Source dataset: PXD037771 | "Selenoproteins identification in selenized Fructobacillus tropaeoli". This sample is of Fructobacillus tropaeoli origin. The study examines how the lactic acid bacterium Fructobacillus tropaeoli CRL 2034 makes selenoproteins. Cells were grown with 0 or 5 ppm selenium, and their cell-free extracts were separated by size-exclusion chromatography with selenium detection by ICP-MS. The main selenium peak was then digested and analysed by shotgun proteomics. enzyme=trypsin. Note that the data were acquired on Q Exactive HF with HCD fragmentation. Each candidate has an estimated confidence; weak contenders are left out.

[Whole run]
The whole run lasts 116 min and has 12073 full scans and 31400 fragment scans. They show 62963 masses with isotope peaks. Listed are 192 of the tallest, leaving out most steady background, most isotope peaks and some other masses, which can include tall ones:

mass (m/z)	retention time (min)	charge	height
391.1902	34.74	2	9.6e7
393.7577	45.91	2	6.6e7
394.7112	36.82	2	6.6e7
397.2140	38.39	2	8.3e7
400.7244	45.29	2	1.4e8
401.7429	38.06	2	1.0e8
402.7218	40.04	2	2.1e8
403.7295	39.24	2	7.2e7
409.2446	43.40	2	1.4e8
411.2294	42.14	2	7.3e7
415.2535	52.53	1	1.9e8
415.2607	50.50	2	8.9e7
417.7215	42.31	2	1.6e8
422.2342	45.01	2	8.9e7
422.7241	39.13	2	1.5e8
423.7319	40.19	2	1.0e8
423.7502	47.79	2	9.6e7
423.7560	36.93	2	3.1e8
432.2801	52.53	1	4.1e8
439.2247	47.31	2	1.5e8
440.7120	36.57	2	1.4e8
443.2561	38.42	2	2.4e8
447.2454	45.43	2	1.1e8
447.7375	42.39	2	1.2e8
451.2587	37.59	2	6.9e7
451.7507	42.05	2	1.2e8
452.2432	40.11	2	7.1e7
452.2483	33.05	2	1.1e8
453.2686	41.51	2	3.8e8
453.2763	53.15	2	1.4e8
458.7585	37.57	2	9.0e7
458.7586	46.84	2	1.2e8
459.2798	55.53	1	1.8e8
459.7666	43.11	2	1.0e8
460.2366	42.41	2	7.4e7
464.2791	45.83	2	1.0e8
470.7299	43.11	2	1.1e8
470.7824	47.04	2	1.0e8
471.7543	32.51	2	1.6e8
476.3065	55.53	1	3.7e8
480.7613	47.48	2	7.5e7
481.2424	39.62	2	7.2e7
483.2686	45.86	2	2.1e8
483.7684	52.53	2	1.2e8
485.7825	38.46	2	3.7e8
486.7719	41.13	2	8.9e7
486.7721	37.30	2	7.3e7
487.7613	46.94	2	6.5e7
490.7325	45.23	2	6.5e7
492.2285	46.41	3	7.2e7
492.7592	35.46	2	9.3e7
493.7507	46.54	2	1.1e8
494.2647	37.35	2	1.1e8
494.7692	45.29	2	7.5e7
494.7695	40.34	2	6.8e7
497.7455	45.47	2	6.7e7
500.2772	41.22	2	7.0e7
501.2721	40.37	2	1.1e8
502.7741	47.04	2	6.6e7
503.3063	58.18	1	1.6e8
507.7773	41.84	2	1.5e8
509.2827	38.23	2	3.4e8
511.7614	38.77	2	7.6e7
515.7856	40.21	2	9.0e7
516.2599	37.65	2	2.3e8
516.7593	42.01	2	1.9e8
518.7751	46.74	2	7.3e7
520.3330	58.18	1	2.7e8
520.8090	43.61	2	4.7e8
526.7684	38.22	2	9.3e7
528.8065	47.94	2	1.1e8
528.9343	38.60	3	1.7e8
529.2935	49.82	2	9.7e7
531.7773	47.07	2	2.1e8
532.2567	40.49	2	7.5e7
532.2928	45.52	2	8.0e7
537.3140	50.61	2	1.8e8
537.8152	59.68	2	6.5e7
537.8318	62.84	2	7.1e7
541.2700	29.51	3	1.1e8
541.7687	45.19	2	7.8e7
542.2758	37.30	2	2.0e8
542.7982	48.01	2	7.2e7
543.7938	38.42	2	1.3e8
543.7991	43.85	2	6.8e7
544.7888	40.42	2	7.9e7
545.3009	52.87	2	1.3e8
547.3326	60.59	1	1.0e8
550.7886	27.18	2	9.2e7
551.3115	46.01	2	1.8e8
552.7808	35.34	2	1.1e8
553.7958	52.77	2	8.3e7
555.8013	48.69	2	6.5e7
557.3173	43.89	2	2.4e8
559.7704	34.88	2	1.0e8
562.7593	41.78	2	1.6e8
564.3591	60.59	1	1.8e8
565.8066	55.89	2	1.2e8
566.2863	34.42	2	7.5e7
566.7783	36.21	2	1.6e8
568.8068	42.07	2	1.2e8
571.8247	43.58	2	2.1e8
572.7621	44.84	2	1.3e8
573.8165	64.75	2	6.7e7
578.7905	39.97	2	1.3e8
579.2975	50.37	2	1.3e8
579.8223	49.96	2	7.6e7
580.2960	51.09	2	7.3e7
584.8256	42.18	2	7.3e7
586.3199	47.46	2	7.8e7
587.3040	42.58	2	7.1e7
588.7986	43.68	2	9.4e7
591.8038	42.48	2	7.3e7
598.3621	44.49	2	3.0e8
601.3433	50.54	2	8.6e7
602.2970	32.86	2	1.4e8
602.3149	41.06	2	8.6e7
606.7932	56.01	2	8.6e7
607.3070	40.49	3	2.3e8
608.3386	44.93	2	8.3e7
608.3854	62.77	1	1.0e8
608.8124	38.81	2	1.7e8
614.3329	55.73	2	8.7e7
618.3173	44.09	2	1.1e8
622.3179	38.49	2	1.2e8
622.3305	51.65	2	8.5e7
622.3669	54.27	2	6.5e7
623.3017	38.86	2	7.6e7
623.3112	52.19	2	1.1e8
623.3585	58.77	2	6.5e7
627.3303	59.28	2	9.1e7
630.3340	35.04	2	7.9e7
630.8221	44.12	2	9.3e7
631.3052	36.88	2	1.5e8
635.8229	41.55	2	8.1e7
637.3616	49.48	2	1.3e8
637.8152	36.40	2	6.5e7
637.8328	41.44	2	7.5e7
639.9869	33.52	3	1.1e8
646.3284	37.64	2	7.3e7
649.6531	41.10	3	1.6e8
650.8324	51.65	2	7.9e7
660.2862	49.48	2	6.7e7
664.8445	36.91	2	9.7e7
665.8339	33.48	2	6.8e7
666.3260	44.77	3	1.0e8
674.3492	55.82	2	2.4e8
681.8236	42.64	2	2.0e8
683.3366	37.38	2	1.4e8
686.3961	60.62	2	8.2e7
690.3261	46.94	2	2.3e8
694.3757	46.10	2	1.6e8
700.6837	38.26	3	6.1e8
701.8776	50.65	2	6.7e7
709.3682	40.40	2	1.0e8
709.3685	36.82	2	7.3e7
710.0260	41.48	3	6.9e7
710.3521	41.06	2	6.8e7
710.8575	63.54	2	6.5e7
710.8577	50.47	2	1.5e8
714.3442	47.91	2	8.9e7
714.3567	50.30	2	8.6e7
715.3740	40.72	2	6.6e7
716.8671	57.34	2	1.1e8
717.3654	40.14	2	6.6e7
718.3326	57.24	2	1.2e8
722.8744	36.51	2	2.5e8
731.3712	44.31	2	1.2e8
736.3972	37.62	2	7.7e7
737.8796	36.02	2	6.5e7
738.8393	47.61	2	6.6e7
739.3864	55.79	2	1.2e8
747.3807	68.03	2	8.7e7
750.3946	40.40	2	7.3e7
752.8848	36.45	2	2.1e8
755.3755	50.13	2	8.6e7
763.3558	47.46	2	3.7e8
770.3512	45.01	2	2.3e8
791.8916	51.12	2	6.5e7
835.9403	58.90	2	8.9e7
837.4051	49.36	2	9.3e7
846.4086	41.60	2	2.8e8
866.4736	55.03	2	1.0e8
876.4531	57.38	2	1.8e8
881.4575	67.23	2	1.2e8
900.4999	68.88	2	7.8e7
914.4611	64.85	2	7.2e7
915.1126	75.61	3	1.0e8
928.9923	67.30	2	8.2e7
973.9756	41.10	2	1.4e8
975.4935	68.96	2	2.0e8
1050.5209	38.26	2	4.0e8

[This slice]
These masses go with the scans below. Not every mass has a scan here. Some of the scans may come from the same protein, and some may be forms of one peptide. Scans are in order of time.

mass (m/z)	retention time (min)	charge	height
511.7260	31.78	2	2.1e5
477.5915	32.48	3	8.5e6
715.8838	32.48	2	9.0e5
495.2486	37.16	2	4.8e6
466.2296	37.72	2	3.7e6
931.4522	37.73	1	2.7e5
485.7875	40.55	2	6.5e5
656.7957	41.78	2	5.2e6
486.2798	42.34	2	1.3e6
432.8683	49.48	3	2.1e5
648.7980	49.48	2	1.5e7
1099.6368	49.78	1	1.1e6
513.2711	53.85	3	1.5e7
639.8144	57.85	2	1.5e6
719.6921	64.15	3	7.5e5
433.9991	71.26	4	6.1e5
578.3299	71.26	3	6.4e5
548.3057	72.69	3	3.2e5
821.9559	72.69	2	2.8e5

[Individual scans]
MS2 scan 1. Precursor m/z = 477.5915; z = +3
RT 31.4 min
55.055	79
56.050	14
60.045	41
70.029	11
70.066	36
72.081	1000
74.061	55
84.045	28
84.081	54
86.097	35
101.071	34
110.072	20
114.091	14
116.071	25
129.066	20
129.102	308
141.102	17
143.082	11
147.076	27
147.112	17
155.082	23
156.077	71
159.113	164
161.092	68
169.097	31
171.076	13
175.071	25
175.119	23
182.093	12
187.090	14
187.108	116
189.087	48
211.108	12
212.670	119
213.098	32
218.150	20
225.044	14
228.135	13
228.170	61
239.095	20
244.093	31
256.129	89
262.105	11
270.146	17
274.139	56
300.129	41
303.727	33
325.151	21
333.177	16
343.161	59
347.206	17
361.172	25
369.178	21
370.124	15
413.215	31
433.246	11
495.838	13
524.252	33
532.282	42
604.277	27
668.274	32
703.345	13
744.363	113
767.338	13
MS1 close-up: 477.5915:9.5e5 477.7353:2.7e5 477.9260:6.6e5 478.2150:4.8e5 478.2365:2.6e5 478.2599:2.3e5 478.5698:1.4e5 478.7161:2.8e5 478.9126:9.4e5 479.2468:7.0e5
Peptide matches:
#1 VSSSVVKPDNAATR (firm, 99%)
Source protein: Large ribosomal subunit protein uL30 (rpmD, A0A3F3H087)
Explained peaks:
55.055	79 "unknown"
56.050	14 "unknown"
60.045	41 "imm. S"
70.029	11 "unknown"
70.066	36 "imm. P"
72.081	1000 "imm. V"
74.061	55 "imm. T"
84.045	28 "unknown"
84.081	54 "imm. K-NH3"
86.097	35 "unknown"
101.071	34 "unknown"
110.072	20 "unknown"
114.091	14 "unknown"
116.071	25 "unknown"
129.066	20 "unknown"
129.102	308 "unknown"
141.102	17 "unknown"
143.082	11 "internal AA"
147.076	27 "internal SS-CO"
147.112	17 "unknown"
155.082	23 "unknown"
156.077	71 "unknown"
159.113	164 "a2"
161.092	68 "unknown"
169.097	31 "b2-H2O"
171.076	13 "unknown"
175.071	25 "internal SS"
175.119	23 "y1"
182.093	12 "unknown"
187.090	14 "unknown"
187.108	116 "b2"
189.087	48 "unknown"
211.108	12 "unknown"
212.670	119 "unknown"
213.098	32 "unknown"
218.150	20 "unknown"
225.044	14 "unknown"
228.135	13 "unknown"
228.170	61 "internal VK"
239.095	20 "unknown"
244.093	31 "internal SSS-H2O"
256.129	89 "b3-H2O"
262.105	11 "internal SSS"
270.146	17 "unknown"
274.139	56 "b3"
300.129	41 "unknown"
303.727	33 "unknown"
325.151	21 "unknown"
333.177	16 "a4"
343.161	59 "b4-H2O"
347.206	17 "y3"
361.172	25 "b4"
369.178	21 "unknown"
370.124	15 "unknown"
413.215	31 "unknown"
433.246	11 "unknown"
495.838	13 "unknown"
524.252	33 "unknown"
532.282	42 "y5"
604.277	27 "unknown"
668.274	32 "unknown"
703.345	13 "unknown"
744.363	113 "y7"
767.338	13 "unknown"

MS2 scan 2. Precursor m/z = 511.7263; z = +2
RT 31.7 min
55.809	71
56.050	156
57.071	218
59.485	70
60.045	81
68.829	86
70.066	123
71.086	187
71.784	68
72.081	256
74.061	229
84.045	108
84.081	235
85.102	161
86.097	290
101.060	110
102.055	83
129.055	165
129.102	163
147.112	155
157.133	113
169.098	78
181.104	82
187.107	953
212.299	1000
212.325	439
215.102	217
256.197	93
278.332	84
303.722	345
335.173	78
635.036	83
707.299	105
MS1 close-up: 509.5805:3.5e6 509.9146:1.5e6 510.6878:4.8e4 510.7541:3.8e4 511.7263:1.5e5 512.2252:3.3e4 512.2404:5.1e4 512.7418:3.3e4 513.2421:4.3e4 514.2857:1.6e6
Peptide matches:
#1 DVTGADEGMK (fair, 75%)
Source protein: Bax inhibitor (BI-1)/TMBIM family (YbhL) (R53137_KAKDMLNK_00568, A0ABM9MS61), if the peptide is right
Explained peaks:
55.809	71 "unknown"
56.050	156 "unknown"
57.071	218 "unknown"
59.485	70 "unknown"
60.045	81 "unknown"
68.829	86 "unknown"
70.066	123 "unknown"
71.086	187 "unknown"
71.784	68 "unknown"
72.081	256 "imm. V"
74.061	229 "imm. T"
84.045	108 "imm. E-H2O"
84.081	235 "imm. K-NH3"
85.102	161 "unknown"
86.097	290 "unknown"
101.060	110 "unknown"
102.055	83 "imm. E"
129.055	165 "unknown"
129.102	163 "y1-H2O"
147.112	155 "y1"
157.133	113 "unknown"
169.098	78 "unknown"
181.104	82 "unknown"
187.107	953 "a2"
212.299	1000 "unknown"
212.325	439 "unknown"
215.102	217 "b2"
256.197	93 "unknown"
278.332	84 "unknown"
303.722	345 "unknown"
335.173	78 "y3"
635.036	83 "unknown"
707.299	105 "y7"

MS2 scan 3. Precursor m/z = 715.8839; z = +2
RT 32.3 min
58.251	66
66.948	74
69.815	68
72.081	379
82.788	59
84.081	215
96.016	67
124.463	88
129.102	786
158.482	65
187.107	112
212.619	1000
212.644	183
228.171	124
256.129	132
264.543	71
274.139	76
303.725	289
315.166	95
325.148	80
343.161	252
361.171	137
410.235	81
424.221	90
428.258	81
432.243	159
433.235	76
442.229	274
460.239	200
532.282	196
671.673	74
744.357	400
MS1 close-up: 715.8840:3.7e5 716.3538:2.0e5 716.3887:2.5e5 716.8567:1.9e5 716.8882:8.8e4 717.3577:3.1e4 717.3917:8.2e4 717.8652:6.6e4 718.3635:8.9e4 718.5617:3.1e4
The same neutral mass as scan 1, at another charge. The peaks in common include that scan's b2, b3, b4, y5 and y7.
Peptide matches:
#1 VSSSVVKPDNAATR (good, 90%)
Source protein: Large ribosomal subunit protein uL30 (rpmD, A0A3F3H087)
Explained peaks:
58.251	66 "unknown"
66.948	74 "unknown"
69.815	68 "unknown"
72.081	379 "imm. V"
82.788	59 "unknown"
84.081	215 "imm. K-NH3"
96.016	67 "unknown"
124.463	88 "unknown"
129.102	786 "unknown"
158.482	65 "unknown"
187.107	112 "b2"
212.619	1000 "unknown"
212.644	183 "unknown"
228.171	124 "unknown"
256.129	132 "b3-H2O"
264.543	71 "unknown"
274.139	76 "b3"
303.725	289 "unknown"
315.166	95 "unknown"
325.148	80 "unknown"
343.161	252 "b4-H2O"
361.171	137 "b4"
410.235	81 "unknown"
424.221	90 "unknown"
428.258	81 "unknown"
432.243	159 "a5"
433.235	76 "unknown"
442.229	274 "b5-H2O"
460.239	200 "b5"
532.282	196 "y5"
671.673	74 "unknown"
744.357	400 "y7"

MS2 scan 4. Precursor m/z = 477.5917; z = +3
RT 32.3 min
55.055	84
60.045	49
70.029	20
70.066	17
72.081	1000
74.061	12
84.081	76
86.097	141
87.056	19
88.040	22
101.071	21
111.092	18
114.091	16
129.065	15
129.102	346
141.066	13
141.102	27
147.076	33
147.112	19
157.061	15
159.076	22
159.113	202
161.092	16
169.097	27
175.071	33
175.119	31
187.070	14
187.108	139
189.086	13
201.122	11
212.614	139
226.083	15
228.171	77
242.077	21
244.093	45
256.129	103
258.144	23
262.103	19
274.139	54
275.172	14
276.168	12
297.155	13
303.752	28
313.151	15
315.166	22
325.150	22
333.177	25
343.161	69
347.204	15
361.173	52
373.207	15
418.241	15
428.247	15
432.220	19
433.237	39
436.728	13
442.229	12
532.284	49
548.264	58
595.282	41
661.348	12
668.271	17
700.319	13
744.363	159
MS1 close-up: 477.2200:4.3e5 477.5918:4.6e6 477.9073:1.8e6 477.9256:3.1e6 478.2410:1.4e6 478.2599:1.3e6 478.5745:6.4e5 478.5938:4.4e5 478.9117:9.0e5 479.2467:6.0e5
The same neutral mass as scan 3, at another charge and at about the same time. The peaks in common include scan 3's b2, b3, b4, y5 and y7.
Peptide matches:
#1 VSSSVVKPDNAATR (firm, 99%)
Source protein: Large ribosomal subunit protein uL30 (rpmD, A0A3F3H087)
Explained peaks:
55.055	84 "unknown"
60.045	49 "imm. S"
70.029	20 "unknown"
70.066	17 "imm. P"
72.081	1000 "imm. V"
74.061	12 "imm. T"
84.081	76 "imm. K-NH3"
86.097	141 "unknown"
87.056	19 "imm. N"
88.040	22 "imm. D"
101.071	21 "unknown"
111.092	18 "unknown"
114.091	16 "unknown"
129.065	15 "unknown"
129.102	346 "unknown"
141.066	13 "unknown"
141.102	27 "unknown"
147.076	33 "internal SS-CO"
147.112	19 "unknown"
157.061	15 "internal SS-H2O"
159.076	22 "unknown"
159.113	202 "a2"
161.092	16 "unknown"
169.097	27 "b2-H2O"
175.071	33 "internal SS"
175.119	31 "y1"
187.070	14 "unknown"
187.108	139 "b2"
189.086	13 "unknown"
201.122	11 "unknown"
212.614	139 "unknown"
226.083	15 "unknown"
228.171	77 "internal VK"
242.077	21 "unknown"
244.093	45 "internal SSS-H2O"
256.129	103 "b3-H2O"
258.144	23 "unknown"
262.103	19 "internal SSS"
274.139	54 "b3"
275.172	14 "unknown"
276.168	12 "y2"
297.155	13 "unknown"
303.752	28 "unknown"
313.151	15 "unknown"
315.166	22 "unknown"
325.150	22 "unknown"
333.177	25 "a4"
343.161	69 "b4-H2O"
347.204	15 "y3"
361.173	52 "b4"
373.207	15 "internal SSVV"
418.241	15 "y4"
428.247	15 "unknown"
432.220	19 "unknown"
433.237	39 "unknown"
436.728	13 "y8++"
442.229	12 "b5-H2O"
532.284	49 "y5"
548.264	58 "unknown"
595.282	41 "unknown"
661.348	12 "unknown"
668.271	17 "unknown"
700.319	13 "unknown"
744.363	159 "y7"

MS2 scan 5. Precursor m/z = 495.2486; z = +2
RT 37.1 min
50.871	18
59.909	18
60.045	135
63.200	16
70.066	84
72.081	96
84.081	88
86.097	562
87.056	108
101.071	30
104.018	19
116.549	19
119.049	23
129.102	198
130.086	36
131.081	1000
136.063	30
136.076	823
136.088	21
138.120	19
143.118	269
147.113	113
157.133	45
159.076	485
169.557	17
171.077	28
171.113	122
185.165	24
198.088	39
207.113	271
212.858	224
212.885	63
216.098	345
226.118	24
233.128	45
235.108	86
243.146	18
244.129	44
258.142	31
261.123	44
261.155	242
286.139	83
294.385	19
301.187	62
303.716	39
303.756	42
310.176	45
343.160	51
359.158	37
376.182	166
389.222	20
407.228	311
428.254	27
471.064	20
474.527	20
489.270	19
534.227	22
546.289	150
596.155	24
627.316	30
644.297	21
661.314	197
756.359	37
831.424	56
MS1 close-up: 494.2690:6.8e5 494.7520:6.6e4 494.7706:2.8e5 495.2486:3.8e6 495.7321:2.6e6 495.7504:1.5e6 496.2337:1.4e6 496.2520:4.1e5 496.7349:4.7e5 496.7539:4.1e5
Peptide matches:
#1 SAGLDGIDNK (firm, 99%)
Source protein: Glutamine synthetase (FTRO_0021440, A0A3F3GY18)
Explained peaks:
50.871	18 "unknown"
59.909	18 "unknown"
60.045	135 "a1"
63.200	16 "unknown"
70.066	84 "unknown"
72.081	96 "unknown"
84.081	88 "imm. K-NH3"
86.097	562 "imm. L/I"
87.056	108 "imm. N"
101.071	30 "unknown"
104.018	19 "unknown"
116.549	19 "unknown"
119.049	23 "unknown"
129.102	198 "y1-H2O"
130.086	36 "y1-NH3"
131.081	1000 "a2"
136.063	30 "unknown"
136.076	823 "unknown"
136.088	21 "unknown"
138.120	19 "unknown"
143.118	269 "internal GL-CO"
147.113	113 "y1"
157.133	45 "unknown"
159.076	485 "b2"
169.557	17 "unknown"
171.077	28 "unknown"
171.113	122 "internal GL"
185.165	24 "unknown"
198.088	39 "b3-H2O"
207.113	271 "unknown"
212.858	224 "unknown"
212.885	63 "unknown"
216.098	345 "b3"
226.118	24 "unknown"
233.128	45 "unknown"
235.108	86 "unknown"
243.146	18 "y2-H2O"
244.129	44 "y2-NH3"
258.142	31 "unknown"
261.123	44 "unknown"
261.155	242 "y2"
286.139	83 "internal GLD"
294.385	19 "unknown"
301.187	62 "unknown"
303.716	39 "unknown"
303.756	42 "unknown"
310.176	45 "unknown"
343.160	51 "internal IDN"
359.158	37 "y3-NH3"
376.182	166 "y3"
389.222	20 "unknown"
407.228	311 "unknown"
428.254	27 "unknown"
471.064	20 "unknown"
474.527	20 "unknown"
489.270	19 "y4"
534.227	22 "unknown"
546.289	150 "y5"
596.155	24 "unknown"
627.316	30 "unknown"
644.297	21 "unknown"
661.314	197 "y6"
756.359	37 "unknown"
831.424	56 "y8"

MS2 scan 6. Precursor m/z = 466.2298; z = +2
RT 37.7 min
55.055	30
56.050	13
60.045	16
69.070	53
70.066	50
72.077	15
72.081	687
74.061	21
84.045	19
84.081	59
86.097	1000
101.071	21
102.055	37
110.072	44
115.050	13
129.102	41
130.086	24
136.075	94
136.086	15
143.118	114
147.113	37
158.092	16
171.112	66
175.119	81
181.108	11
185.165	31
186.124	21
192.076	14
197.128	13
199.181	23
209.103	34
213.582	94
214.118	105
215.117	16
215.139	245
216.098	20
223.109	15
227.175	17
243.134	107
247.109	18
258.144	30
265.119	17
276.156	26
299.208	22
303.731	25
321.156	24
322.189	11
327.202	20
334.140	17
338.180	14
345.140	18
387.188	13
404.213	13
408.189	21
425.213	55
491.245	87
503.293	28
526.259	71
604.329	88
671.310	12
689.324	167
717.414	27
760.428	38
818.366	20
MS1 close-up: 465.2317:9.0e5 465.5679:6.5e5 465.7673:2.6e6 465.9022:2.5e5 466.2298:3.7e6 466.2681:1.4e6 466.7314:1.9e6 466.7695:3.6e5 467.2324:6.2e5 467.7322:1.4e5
Peptide matches:
#1 IEYTSYR (firm, 99%)
Source protein: Glutamine synthetase (FTRO_0021440, A0A3F3GY18)
Explained peaks:
55.055	30 "unknown"
56.050	13 "unknown"
60.045	16 "imm. S"
69.070	53 "unknown"
70.066	50 "unknown"
72.077	15 "unknown"
72.081	687 "unknown"
74.061	21 "imm. T"
84.045	19 "imm. E-H2O"
84.081	59 "unknown"
86.097	1000 "imm. L/I"
101.071	21 "unknown"
102.055	37 "imm. E"
110.072	44 "unknown"
115.050	13 "unknown"
129.102	41 "unknown"
130.086	24 "unknown"
136.075	94 "imm. Y"
136.086	15 "unknown"
143.118	114 "unknown"
147.113	37 "unknown"
158.092	16 "y1-NH3"
171.112	66 "unknown"
175.119	81 "y1"
181.108	11 "unknown"
185.165	31 "unknown"
186.124	21 "unknown"
192.076	14 "unknown"
197.128	13 "unknown"
199.181	23 "unknown"
209.103	34 "unknown"
213.582	94 "unknown"
214.118	105 "unknown"
215.117	16 "unknown"
215.139	245 "a2"
216.098	20 "unknown"
223.109	15 "unknown"
227.175	17 "unknown"
243.134	107 "b2"
247.109	18 "internal YT-H2O"
258.144	30 "unknown"
265.119	17 "internal YT"
276.156	26 "unknown"
299.208	22 "unknown"
303.731	25 "unknown"
321.156	24 "y2-NH3"
322.189	11 "unknown"
327.202	20 "unknown"
334.140	17 "unknown"
338.180	14 "y2"
345.140	18 "unknown"
387.188	13 "unknown"
404.213	13 "unknown"
408.189	21 "y3-NH3"
425.213	55 "y3"
491.245	87 "unknown"
503.293	28 "unknown"
526.259	71 "y4"
604.329	88 "unknown"
671.310	12 "y5-H2O"
689.324	167 "y5"
717.414	27 "unknown"
760.428	38 "unknown"
818.366	20 "y6"
Probable second peptide in the scan: GGVILSQEK (2+, m/z 465.77): 115.050 -> b2 | 147.113 -> y1 | 214.118 -> b3 | 276.156 -> y2 | 327.202 -> b4 | 404.213 -> y3 | 491.245 -> y4 | 604.329 -> y5 | 717.414 -> y6

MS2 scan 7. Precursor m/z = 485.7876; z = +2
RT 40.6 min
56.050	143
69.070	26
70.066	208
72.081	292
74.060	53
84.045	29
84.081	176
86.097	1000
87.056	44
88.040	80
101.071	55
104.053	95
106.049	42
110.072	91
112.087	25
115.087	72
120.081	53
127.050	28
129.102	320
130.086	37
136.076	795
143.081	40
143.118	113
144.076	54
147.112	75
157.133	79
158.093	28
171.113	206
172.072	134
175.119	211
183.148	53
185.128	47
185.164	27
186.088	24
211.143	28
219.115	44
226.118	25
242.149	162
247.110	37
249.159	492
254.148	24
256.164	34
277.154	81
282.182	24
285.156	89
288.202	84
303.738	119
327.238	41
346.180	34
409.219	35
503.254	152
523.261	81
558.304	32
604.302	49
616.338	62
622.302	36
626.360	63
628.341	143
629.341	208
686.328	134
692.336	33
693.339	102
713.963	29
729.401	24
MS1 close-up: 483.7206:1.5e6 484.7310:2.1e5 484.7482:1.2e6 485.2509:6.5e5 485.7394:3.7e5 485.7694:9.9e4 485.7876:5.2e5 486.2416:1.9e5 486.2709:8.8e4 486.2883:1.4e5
Peptide matches:
#1 VAALIGGANGK (firm, 99%)
Source protein: Superfamily II DNA and RNA helicase (SrmB) (R53137_KAKDMLNK_01296, A0ABM9MZA0)
Explained peaks:
56.050	143 "unknown"
69.070	26 "unknown"
70.066	208 "unknown"
72.081	292 "imm. V"
74.060	53 "unknown"
84.045	29 "unknown"
84.081	176 "imm. K-NH3"
86.097	1000 "imm. L/I"
87.056	44 "imm. N"
88.040	80 "unknown"
101.071	55 "unknown"
104.053	95 "unknown"
106.049	42 "unknown"
110.072	91 "unknown"
112.087	25 "unknown"
115.087	72 "unknown"
120.081	53 "unknown"
127.050	28 "unknown"
129.102	320 "y1-H2O"
130.086	37 "y1-NH3"
136.076	795 "unknown"
143.081	40 "unknown"
143.118	113 "a2"
144.076	54 "unknown"
147.112	75 "y1"
157.133	79 "unknown"
158.093	28 "unknown"
171.113	206 "b2"
172.072	134 "unknown"
175.119	211 "unknown"
183.148	53 "unknown"
185.128	47 "unknown"
185.164	27 "unknown"
186.088	24 "internal GGA"
211.143	28 "unknown"
219.115	44 "unknown"
226.118	25 "unknown"
242.149	162 "b3"
247.110	37 "unknown"
249.159	492 "unknown"
254.148	24 "unknown"
256.164	34 "internal AAL"
277.154	81 "unknown"
282.182	24 "unknown"
285.156	89 "unknown"
288.202	84 "unknown"
303.738	119 "unknown"
327.238	41 "unknown"
346.180	34 "unknown"
409.219	35 "unknown"
503.254	152 "y6"
523.261	81 "unknown"
558.304	32 "unknown"
604.302	49 "unknown"
616.338	62 "y7"
622.302	36 "unknown"
626.360	63 "unknown"
628.341	143 "unknown"
629.341	208 "unknown"
686.328	134 "unknown"
692.336	33 "unknown"
693.339	102 "unknown"
713.963	29 "unknown"
729.401	24 "unknown"
Probable second peptide in the scan: NGLYNAYR (2+, m/z 485.74): 172.072 -> b2 | 175.119 -> y1 | 285.156 -> b3 | 409.219 -> y3 | 523.261 -> y4 | 686.328 -> y5

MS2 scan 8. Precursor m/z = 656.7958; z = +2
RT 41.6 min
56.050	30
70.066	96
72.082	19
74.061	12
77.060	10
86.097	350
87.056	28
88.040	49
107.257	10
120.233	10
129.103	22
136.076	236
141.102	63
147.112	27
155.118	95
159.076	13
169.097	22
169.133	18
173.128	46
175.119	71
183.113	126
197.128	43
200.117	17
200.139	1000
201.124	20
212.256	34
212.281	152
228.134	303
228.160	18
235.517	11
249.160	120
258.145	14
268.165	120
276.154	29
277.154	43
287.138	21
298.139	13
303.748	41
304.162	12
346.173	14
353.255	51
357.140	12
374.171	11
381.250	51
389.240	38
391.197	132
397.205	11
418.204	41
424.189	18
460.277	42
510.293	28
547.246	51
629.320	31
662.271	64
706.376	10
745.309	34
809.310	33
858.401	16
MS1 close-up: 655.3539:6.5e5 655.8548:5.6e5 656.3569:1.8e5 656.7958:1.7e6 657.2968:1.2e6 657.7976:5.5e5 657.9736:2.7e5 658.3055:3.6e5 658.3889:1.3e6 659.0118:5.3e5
Peptide matches:
#1 NIYLM(+15.99)DENER (firm, 99%)
Source protein: Glutamine synthetase (FTRO_0021440, A0A3F3GY18)
Explained peaks:
56.050	30 "unknown"
70.066	96 "unknown"
72.082	19 "unknown"
74.061	12 "unknown"
77.060	10 "unknown"
86.097	350 "imm. L/I"
87.056	28 "a1"
88.040	49 "imm. D"
107.257	10 "unknown"
120.233	10 "unknown"
129.103	22 "unknown"
136.076	236 "imm. Y"
141.102	63 "unknown"
147.112	27 "unknown"
155.118	95 "unknown"
159.076	13 "unknown"
169.097	22 "unknown"
169.133	18 "unknown"
173.128	46 "unknown"
175.119	71 "y1"
183.113	126 "unknown"
197.128	43 "unknown"
200.117	17 "unknown"
200.139	1000 "a2"
201.124	20 "unknown"
212.256	34 "unknown"
212.281	152 "unknown"
228.134	303 "b2"
228.160	18 "unknown"
235.517	11 "unknown"
249.160	120 "internal IY-CO"
258.145	14 "unknown"
268.165	120 "unknown"
276.154	29 "unknown"
277.154	43 "internal IY"
287.138	21 "y2-NH3"
298.139	13 "unknown"
303.748	41 "unknown"
304.162	12 "y2"
346.173	14 "unknown"
353.255	51 "unknown"
357.140	12 "unknown"
374.171	11 "b3-NH3"
381.250	51 "unknown"
389.240	38 "unknown"
391.197	132 "b3"
397.205	11 "unknown"
418.204	41 "y3"
424.189	18 "internal YLM(+15.99)"
460.277	42 "unknown"
510.293	28 "unknown"
547.246	51 "y4"
629.320	31 "unknown"
662.271	64 "y5"
706.376	10 "unknown"
745.309	34 "y6-CH4SO"
809.310	33 "y6"
858.401	16 "unknown"

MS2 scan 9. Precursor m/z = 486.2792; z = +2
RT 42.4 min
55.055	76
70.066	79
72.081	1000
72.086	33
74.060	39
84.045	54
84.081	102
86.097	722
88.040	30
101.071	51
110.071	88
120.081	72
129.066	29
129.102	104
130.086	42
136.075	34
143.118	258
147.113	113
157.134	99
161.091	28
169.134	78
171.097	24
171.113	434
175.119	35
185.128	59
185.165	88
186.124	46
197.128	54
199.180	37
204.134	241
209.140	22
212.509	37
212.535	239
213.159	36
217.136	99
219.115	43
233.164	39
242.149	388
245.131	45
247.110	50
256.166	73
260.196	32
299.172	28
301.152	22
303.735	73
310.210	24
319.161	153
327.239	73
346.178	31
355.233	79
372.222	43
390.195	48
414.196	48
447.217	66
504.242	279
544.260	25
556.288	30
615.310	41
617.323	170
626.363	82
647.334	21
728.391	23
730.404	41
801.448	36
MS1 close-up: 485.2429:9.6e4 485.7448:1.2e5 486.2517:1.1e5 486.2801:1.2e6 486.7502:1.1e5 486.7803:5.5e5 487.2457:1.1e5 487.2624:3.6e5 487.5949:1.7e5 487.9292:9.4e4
Relative to scan 7, this peptide measures about 0.98 Da heavier. The peaks in common include scan 7's b2, b3 and y1. Shifted by that mass: that scan's y6 to 504.242, y7 to 617.323.
Peptide matches:
#1 VAALIGGAN(+0.98)GK (firm, 99%)
Source protein: Superfamily II DNA and RNA helicase (SrmB) (R53137_KAKDMLNK_01296, A0ABM9MZA0)
Explained peaks:
55.055	76 "unknown"
70.066	79 "unknown"
72.081	1000 "imm. V"
72.086	33 "unknown"
74.060	39 "unknown"
84.045	54 "unknown"
84.081	102 "imm. K-NH3"
86.097	722 "imm. L/I"
88.040	30 "unknown"
101.071	51 "internal GA-CO"
110.071	88 "unknown"
120.081	72 "unknown"
129.066	29 "internal GA"
129.102	104 "y1-H2O"
130.086	42 "y1-NH3"
136.075	34 "unknown"
143.118	258 "a2"
147.113	113 "y1"
157.134	99 "internal AL-CO"
161.091	28 "unknown"
169.134	78 "unknown"
171.097	24 "unknown"
171.113	434 "b2"
175.119	35 "unknown"
185.128	59 "internal AL"
185.165	88 "unknown"
186.124	46 "y2-H2O"
197.128	54 "unknown"
199.180	37 "unknown"
204.134	241 "y2"
209.140	22 "unknown"
212.509	37 "unknown"
212.535	239 "unknown"
213.159	36 "unknown"
217.136	99 "unknown"
219.115	43 "unknown"
233.164	39 "unknown"
242.149	388 "b3"
245.131	45 "unknown"
247.110	50 "unknown"
256.166	73 "internal AAL"
260.196	32 "unknown"
299.172	28 "internal IGGA"
301.152	22 "y3-H2O"
303.735	73 "unknown"
310.210	24 "unknown"
319.161	153 "y3"
327.239	73 "a4"
346.178	31 "unknown"
355.233	79 "b4"
372.222	43 "unknown"
390.195	48 "y4"
414.196	48 "unknown"
447.217	66 "y5"
504.242	279 "y6"
544.260	25 "unknown"
556.288	30 "unknown"
615.310	41 "unknown"
617.323	170 "y7"
626.363	82 "unknown"
647.334	21 "unknown"
728.391	23 "unknown"
730.404	41 "y8"
801.448	36 "y9"

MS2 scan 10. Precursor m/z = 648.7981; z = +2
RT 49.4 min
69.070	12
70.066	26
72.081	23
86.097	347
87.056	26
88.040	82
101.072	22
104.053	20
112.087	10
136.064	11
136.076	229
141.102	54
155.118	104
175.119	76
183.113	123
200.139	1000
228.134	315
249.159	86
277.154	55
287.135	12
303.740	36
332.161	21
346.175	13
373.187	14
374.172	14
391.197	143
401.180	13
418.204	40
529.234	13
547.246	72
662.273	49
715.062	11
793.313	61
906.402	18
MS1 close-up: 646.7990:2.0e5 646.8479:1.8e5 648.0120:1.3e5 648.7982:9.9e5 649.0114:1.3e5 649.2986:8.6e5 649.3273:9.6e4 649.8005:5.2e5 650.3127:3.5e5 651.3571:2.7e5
Compared with scan 8, this peptide measures about 16.00 Da lighter. Recurring here: that scan's b2, b3, y1, y3, y4 and y5. Moved by the same mass: that scan's y6 to 793.313.
Peptide matches:
#1 NIYLMDENER (firm, 99%)
Source protein: Glutamine synthetase (FTRO_0021440, A0A3F3GY18)
Explained peaks:
69.070	12 "unknown"
70.066	26 "unknown"
72.081	23 "unknown"
86.097	347 "imm. L/I"
87.056	26 "a1"
88.040	82 "imm. D"
101.072	22 "unknown"
104.053	20 "imm. M"
112.087	10 "imm. R-NH3"
136.064	11 "unknown"
136.076	229 "imm. Y"
141.102	54 "unknown"
155.118	104 "unknown"
175.119	76 "y1"
183.113	123 "unknown"
200.139	1000 "a2"
228.134	315 "b2"
249.159	86 "internal IY-CO"
277.154	55 "internal IY"
287.135	12 "y2-NH3"
303.740	36 "unknown"
332.161	21 "unknown"
346.175	13 "unknown"
373.187	14 "b3-H2O"
374.172	14 "b3-NH3"
391.197	143 "b3"
401.180	13 "y3-NH3"
418.204	40 "y3"
529.234	13 "y4-H2O"
547.246	72 "y4"
662.273	49 "y5"
715.062	11 "unknown"
793.313	61 "y6"
906.402	18 "y7"

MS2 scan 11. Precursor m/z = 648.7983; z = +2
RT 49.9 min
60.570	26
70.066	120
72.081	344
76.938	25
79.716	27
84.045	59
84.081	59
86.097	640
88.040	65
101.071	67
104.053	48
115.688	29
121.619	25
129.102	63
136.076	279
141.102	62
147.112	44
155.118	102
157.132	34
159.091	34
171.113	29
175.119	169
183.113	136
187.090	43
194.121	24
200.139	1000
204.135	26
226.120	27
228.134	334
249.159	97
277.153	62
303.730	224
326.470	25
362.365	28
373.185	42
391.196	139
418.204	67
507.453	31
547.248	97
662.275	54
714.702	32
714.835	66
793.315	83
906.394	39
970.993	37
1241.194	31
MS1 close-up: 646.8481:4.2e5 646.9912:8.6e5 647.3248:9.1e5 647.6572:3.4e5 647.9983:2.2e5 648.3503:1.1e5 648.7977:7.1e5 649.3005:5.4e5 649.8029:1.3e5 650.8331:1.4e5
Same precursor as scan 10 and at about the same time. The peaks in common include that scan's b2, b3, y1, y3, y4, y5, y6 and y7.
Peptide matches:
#1 NIYLMDENER (firm, 99%)
Source protein: Glutamine synthetase (FTRO_0021440, A0A3F3GY18)
Explained peaks:
60.570	26 "unknown"
70.066	120 "unknown"
72.081	344 "unknown"
76.938	25 "unknown"
79.716	27 "unknown"
84.045	59 "imm. E-H2O"
84.081	59 "unknown"
86.097	640 "imm. L/I"
88.040	65 "imm. D"
101.071	67 "unknown"
104.053	48 "imm. M"
115.688	29 "unknown"
121.619	25 "unknown"
129.102	63 "unknown"
136.076	279 "imm. Y"
141.102	62 "unknown"
147.112	44 "unknown"
155.118	102 "unknown"
157.132	34 "unknown"
159.091	34 "unknown"
171.113	29 "unknown"
175.119	169 "y1"
183.113	136 "unknown"
187.090	43 "unknown"
194.121	24 "unknown"
200.139	1000 "a2"
204.135	26 "unknown"
226.120	27 "unknown"
228.134	334 "b2"
249.159	97 "internal IY-CO"
277.153	62 "internal IY"
303.730	224 "unknown"
326.470	25 "unknown"
362.365	28 "unknown"
373.185	42 "b3-H2O"
391.196	139 "b3"
418.204	67 "y3"
507.453	31 "unknown"
547.248	97 "y4"
662.275	54 "y5"
714.702	32 "unknown"
714.835	66 "unknown"
793.315	83 "y6"
906.394	39 "y7"
970.993	37 "unknown"
1241.194	31 "unknown"

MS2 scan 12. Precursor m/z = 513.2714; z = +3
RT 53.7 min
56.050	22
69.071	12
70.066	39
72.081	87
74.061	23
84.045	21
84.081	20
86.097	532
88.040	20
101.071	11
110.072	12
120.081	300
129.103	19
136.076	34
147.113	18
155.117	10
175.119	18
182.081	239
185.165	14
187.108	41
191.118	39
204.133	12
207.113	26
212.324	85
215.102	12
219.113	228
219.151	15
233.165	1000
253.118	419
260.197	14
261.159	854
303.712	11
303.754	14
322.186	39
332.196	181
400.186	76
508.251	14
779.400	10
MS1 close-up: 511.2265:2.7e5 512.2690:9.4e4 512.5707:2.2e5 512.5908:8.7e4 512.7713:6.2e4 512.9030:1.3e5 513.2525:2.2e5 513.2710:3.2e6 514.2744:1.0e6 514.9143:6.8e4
Peptide matches: not identified

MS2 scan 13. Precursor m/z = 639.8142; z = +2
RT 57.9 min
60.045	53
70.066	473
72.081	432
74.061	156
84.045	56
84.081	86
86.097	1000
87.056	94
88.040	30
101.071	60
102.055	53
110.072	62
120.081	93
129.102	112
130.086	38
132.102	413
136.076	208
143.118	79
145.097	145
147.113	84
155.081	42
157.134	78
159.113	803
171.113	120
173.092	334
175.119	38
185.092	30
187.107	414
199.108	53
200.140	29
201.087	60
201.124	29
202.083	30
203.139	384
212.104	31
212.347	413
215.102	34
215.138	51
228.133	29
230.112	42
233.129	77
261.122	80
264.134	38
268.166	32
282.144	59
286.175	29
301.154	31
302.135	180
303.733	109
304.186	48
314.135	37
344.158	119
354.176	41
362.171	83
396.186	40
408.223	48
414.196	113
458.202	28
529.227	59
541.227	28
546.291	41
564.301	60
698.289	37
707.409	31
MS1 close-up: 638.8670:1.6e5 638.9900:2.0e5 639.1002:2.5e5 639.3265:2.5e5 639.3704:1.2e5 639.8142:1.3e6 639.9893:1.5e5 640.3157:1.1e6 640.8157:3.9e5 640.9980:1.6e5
Peptide matches:
#1 SVDPTTNPYTAL (firm, 99%)
Source protein: Glutamine synthetase (FTRO_0021440, A0A3F3GY18)
Explained peaks:
60.045	53 "a1"
70.066	473 "imm. P"
72.081	432 "imm. V"
74.061	156 "imm. T"
84.045	56 "unknown"
84.081	86 "unknown"
86.097	1000 "imm. L/I"
87.056	94 "imm. N"
88.040	30 "imm. D"
101.071	60 "unknown"
102.055	53 "unknown"
110.072	62 "unknown"
120.081	93 "unknown"
129.102	112 "unknown"
130.086	38 "unknown"
132.102	413 "y1"
136.076	208 "imm. Y"
143.118	79 "unknown"
145.097	145 "internal TA-CO"
147.113	84 "unknown"
155.081	42 "internal TA-H2O"
157.134	78 "unknown"
159.113	803 "a2"
171.113	120 "internal PT-CO"
173.092	334 "internal TA"
175.119	38 "unknown"
185.092	30 "unknown"
187.107	414 "b2"
199.108	53 "internal PT"
200.140	29 "unknown"
201.087	60 "unknown"
201.124	29 "unknown"
202.083	30 "unknown"
203.139	384 "y2"
212.104	31 "internal NP"
212.347	413 "unknown"
215.102	34 "internal VD"
215.138	51 "unknown"
228.133	29 "unknown"
230.112	42 "unknown"
233.129	77 "internal PY-CO"
261.122	80 "internal PY"
264.134	38 "unknown"
268.166	32 "unknown"
282.144	59 "unknown"
286.175	29 "y3-H2O"
301.154	31 "unknown"
302.135	180 "b3"
303.733	109 "unknown"
304.186	48 "y3"
314.135	37 "internal DPT"
344.158	119 "internal PYT-H2O"
354.176	41 "unknown"
362.171	83 "internal PYT"
396.186	40 "unknown"
408.223	48 "unknown"
414.196	113 "internal PTTN"
458.202	28 "unknown"
529.227	59 "unknown"
541.227	28 "unknown"
546.291	41 "y5-H2O"
564.301	60 "y5"
698.289	37 "unknown"
707.409	31 "unknown"

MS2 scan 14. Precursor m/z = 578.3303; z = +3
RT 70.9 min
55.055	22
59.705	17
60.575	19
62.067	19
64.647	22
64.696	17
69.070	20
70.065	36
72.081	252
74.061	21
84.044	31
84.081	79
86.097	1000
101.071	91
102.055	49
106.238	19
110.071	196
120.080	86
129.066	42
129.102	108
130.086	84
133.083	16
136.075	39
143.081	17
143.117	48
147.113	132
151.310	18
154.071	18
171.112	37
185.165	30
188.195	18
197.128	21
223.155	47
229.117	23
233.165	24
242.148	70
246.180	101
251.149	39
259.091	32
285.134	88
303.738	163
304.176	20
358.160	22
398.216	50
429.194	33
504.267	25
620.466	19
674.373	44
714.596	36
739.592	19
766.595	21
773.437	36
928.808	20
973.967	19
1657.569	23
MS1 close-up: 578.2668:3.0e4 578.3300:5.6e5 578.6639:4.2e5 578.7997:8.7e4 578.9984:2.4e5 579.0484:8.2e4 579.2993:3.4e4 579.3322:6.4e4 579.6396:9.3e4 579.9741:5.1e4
Peptide matches:
#1 GAIFHIAHLVAVEEVK (good, 90%)
Source protein: Large ribosomal subunit protein uL30 (rpmD, A0A3F3H087)
Explained peaks:
55.055	22 "unknown"
59.705	17 "unknown"
60.575	19 "unknown"
62.067	19 "unknown"
64.647	22 "unknown"
64.696	17 "unknown"
69.070	20 "unknown"
70.065	36 "unknown"
72.081	252 "imm. V"
74.061	21 "y1++"
84.044	31 "imm. E-H2O"
84.081	79 "imm. K-NH3"
86.097	1000 "imm. L/I"
101.071	91 "a2"
102.055	49 "imm. E"
106.238	19 "unknown"
110.071	196 "imm. H"
120.080	86 "imm. F"
129.066	42 "b2"
129.102	108 "y1-H2O"
130.086	84 "y1-NH3"
133.083	16 "unknown"
136.075	39 "unknown"
143.081	17 "unknown"
143.117	48 "internal VA-CO"
147.113	132 "y1"
151.310	18 "unknown"
154.071	18 "unknown"
171.112	37 "internal VA"
185.165	30 "unknown"
188.195	18 "unknown"
197.128	21 "unknown"
223.155	47 "internal HI-CO"
229.117	23 "internal VE"
233.165	24 "unknown"
242.148	70 "b3"
246.180	101 "y2"
251.149	39 "internal HI"
259.091	32 "internal EE"
285.134	88 "internal FH"
303.738	163 "unknown"
304.176	20 "unknown"
358.160	22 "internal VEE"
398.216	50 "internal IFH"
429.194	33 "unknown"
504.267	25 "y4"
620.466	19 "unknown"
674.373	44 "y6"
714.596	36 "unknown"
739.592	19 "unknown"
766.595	21 "unknown"
773.437	36 "y7"
928.808	20 "unknown"
973.967	19 "unknown"
1657.569	23 "unknown"

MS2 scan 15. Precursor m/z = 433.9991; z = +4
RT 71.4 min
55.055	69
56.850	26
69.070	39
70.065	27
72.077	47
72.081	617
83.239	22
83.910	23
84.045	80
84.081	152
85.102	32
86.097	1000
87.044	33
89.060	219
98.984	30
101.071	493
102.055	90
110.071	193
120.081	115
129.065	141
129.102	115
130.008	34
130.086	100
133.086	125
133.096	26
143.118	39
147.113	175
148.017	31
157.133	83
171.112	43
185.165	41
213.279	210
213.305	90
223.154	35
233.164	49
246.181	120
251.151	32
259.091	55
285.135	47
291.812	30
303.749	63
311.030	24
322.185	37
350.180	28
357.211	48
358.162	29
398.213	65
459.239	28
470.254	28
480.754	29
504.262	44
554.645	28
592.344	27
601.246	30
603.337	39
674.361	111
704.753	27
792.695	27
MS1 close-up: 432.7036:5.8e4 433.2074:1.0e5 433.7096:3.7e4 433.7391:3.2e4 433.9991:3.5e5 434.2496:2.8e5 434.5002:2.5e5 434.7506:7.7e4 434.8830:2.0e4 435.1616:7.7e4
The same neutral mass as scan 14, in a different charge state. The peaks in common include scan 14's b2, y1, y2, y4 and y6.
Peptide matches:
#1 GAIFHIAHLVAVEEVK (good, 90%)
Source protein: Large ribosomal subunit protein uL30 (rpmD, A0A3F3H087)
Explained peaks:
55.055	69 "unknown"
56.850	26 "unknown"
69.070	39 "unknown"
70.065	27 "unknown"
72.077	47 "unknown"
72.081	617 "imm. V"
83.239	22 "unknown"
83.910	23 "unknown"
84.045	80 "imm. E-H2O"
84.081	152 "imm. K-NH3"
85.102	32 "unknown"
86.097	1000 "imm. L/I"
87.044	33 "unknown"
89.060	219 "unknown"
98.984	30 "unknown"
101.071	493 "a2"
102.055	90 "imm. E"
110.071	193 "imm. H"
120.081	115 "imm. F"
129.065	141 "b2"
129.102	115 "y1-H2O"
130.008	34 "unknown"
130.086	100 "y1-NH3"
133.086	125 "unknown"
133.096	26 "unknown"
143.118	39 "internal VA-CO"
147.113	175 "y1"
148.017	31 "unknown"
157.133	83 "unknown"
171.112	43 "internal VA"
185.165	41 "unknown"
213.279	210 "unknown"
213.305	90 "unknown"
223.154	35 "internal HI-CO"
233.164	49 "unknown"
246.181	120 "y2"
251.151	32 "internal HI"
259.091	55 "internal EE"
285.135	47 "internal FH"
291.812	30 "unknown"
303.749	63 "unknown"
311.030	24 "unknown"
322.185	37 "internal HIA"
350.180	28 "unknown"
357.211	48 "y3-H2O"
358.162	29 "internal VEE"
398.213	65 "unknown"
459.239	28 "unknown"
470.254	28 "unknown"
480.754	29 "unknown"
504.262	44 "y4"
554.645	28 "unknown"
592.344	27 "unknown"
601.246	30 "unknown"
603.337	39 "y5"
674.361	111 "y6"
704.753	27 "unknown"
792.695	27 "unknown"

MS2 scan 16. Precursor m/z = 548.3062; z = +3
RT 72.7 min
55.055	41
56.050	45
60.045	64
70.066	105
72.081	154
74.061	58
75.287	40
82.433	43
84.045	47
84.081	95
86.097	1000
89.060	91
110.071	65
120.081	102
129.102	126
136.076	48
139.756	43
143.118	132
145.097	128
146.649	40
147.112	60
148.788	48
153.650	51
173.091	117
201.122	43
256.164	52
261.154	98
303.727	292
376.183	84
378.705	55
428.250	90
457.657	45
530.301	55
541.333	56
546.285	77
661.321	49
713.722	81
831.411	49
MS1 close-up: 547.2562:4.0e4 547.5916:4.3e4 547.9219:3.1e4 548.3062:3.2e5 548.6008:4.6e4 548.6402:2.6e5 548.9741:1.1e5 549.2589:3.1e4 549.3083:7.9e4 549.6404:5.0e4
Compared with scan 5, this peptide measures about 653.41 Da heavier. Recurring here: scan 5's y1, y2, y3, y5, y6 and y8.
Peptide matches:
#1 TALAAILSAGLDGIDNK (firm, 99%)
Source protein: Glutamine synthetase (FTRO_0021440, A0A3F3GY18)
Explained peaks:
55.055	41 "unknown"
56.050	45 "unknown"
60.045	64 "imm. S"
70.066	105 "unknown"
72.081	154 "unknown"
74.061	58 "y1++"
75.287	40 "unknown"
82.433	43 "unknown"
84.045	47 "unknown"
84.081	95 "imm. K-NH3"
86.097	1000 "imm. L/I"
89.060	91 "unknown"
110.071	65 "unknown"
120.081	102 "unknown"
129.102	126 "y1-H2O"
136.076	48 "unknown"
139.756	43 "unknown"
143.118	132 "unknown"
145.097	128 "a2"
146.649	40 "unknown"
147.112	60 "y1"
148.788	48 "unknown"
153.650	51 "unknown"
173.091	117 "b2"
201.122	43 "internal LS"
256.164	52 "internal ALA"
261.154	98 "y2"
303.727	292 "unknown"
376.183	84 "y3"
378.705	55 "unknown"
428.250	90 "b5"
457.657	45 "unknown"
530.301	55 "unknown"
541.333	56 "b6"
546.285	77 "y5"
661.321	49 "y6"
713.722	81 "unknown"
831.411	49 "y8"

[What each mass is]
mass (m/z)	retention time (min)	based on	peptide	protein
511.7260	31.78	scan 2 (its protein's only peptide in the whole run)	DVTGADEGMK (uncertain)	Bax inhibitor (BI-1)/TMBIM family (YbhL) (A0ABM9MS61), if the peptide is right (rests on one peptide)
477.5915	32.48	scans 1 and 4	VSSSVVKPDNAATR	rpmD
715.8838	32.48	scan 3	VSSSVVKPDNAATR	rpmD
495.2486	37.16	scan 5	SAGLDGIDNK	Glutamine synthetase (A0A3F3GY18)
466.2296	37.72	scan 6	IEYTSYR	Glutamine synthetase (A0A3F3GY18)
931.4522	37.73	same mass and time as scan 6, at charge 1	IEYTSYR	Glutamine synthetase (A0A3F3GY18)
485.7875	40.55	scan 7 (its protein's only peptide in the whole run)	VAALIGGANGK	Superfamily II DNA and RNA helicase (SrmB) (A0ABM9MZA0) (rests on one peptide)
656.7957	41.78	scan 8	NIYLM(+15.99)DENER	Glutamine synthetase (A0A3F3GY18)
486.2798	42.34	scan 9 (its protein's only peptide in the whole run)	VAALIGGAN(+0.98)GK	Superfamily II DNA and RNA helicase (SrmB) (A0ABM9MZA0) (rests on one peptide)
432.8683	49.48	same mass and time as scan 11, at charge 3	NIYLMDENER	Glutamine synthetase (A0A3F3GY18)
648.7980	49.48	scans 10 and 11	NIYLMDENER	Glutamine synthetase (A0A3F3GY18)
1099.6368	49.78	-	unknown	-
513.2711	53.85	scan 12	unknown	-
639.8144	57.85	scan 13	SVDPTTNPYTAL	Glutamine synthetase (A0A3F3GY18)
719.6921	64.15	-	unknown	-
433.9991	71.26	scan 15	GAIFHIAHLVAVEEVK	rpmD
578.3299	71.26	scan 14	GAIFHIAHLVAVEEVK	rpmD
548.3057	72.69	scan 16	TALAAILSAGLDGIDNK	Glutamine synthetase (A0A3F3GY18)
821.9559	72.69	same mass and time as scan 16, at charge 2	TALAAILSAGLDGIDNK	Glutamine synthetase (A0A3F3GY18)

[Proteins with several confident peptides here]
- Scans 1, 3, 4, 14 and 15: 2 peptides of Large ribosomal subunit protein uL30 (rpmD, A0A3F3H087). These scans cover residues 31-60 of its 60 residues.
- Scans 5, 6, 8, 10, 11, 13 and 16: 5 peptides of Glutamine synthetase (FTRO_0021440, A0A3F3GY18). These scans cover residues 342-367, 377-386 and 429-435 of its 450 residues.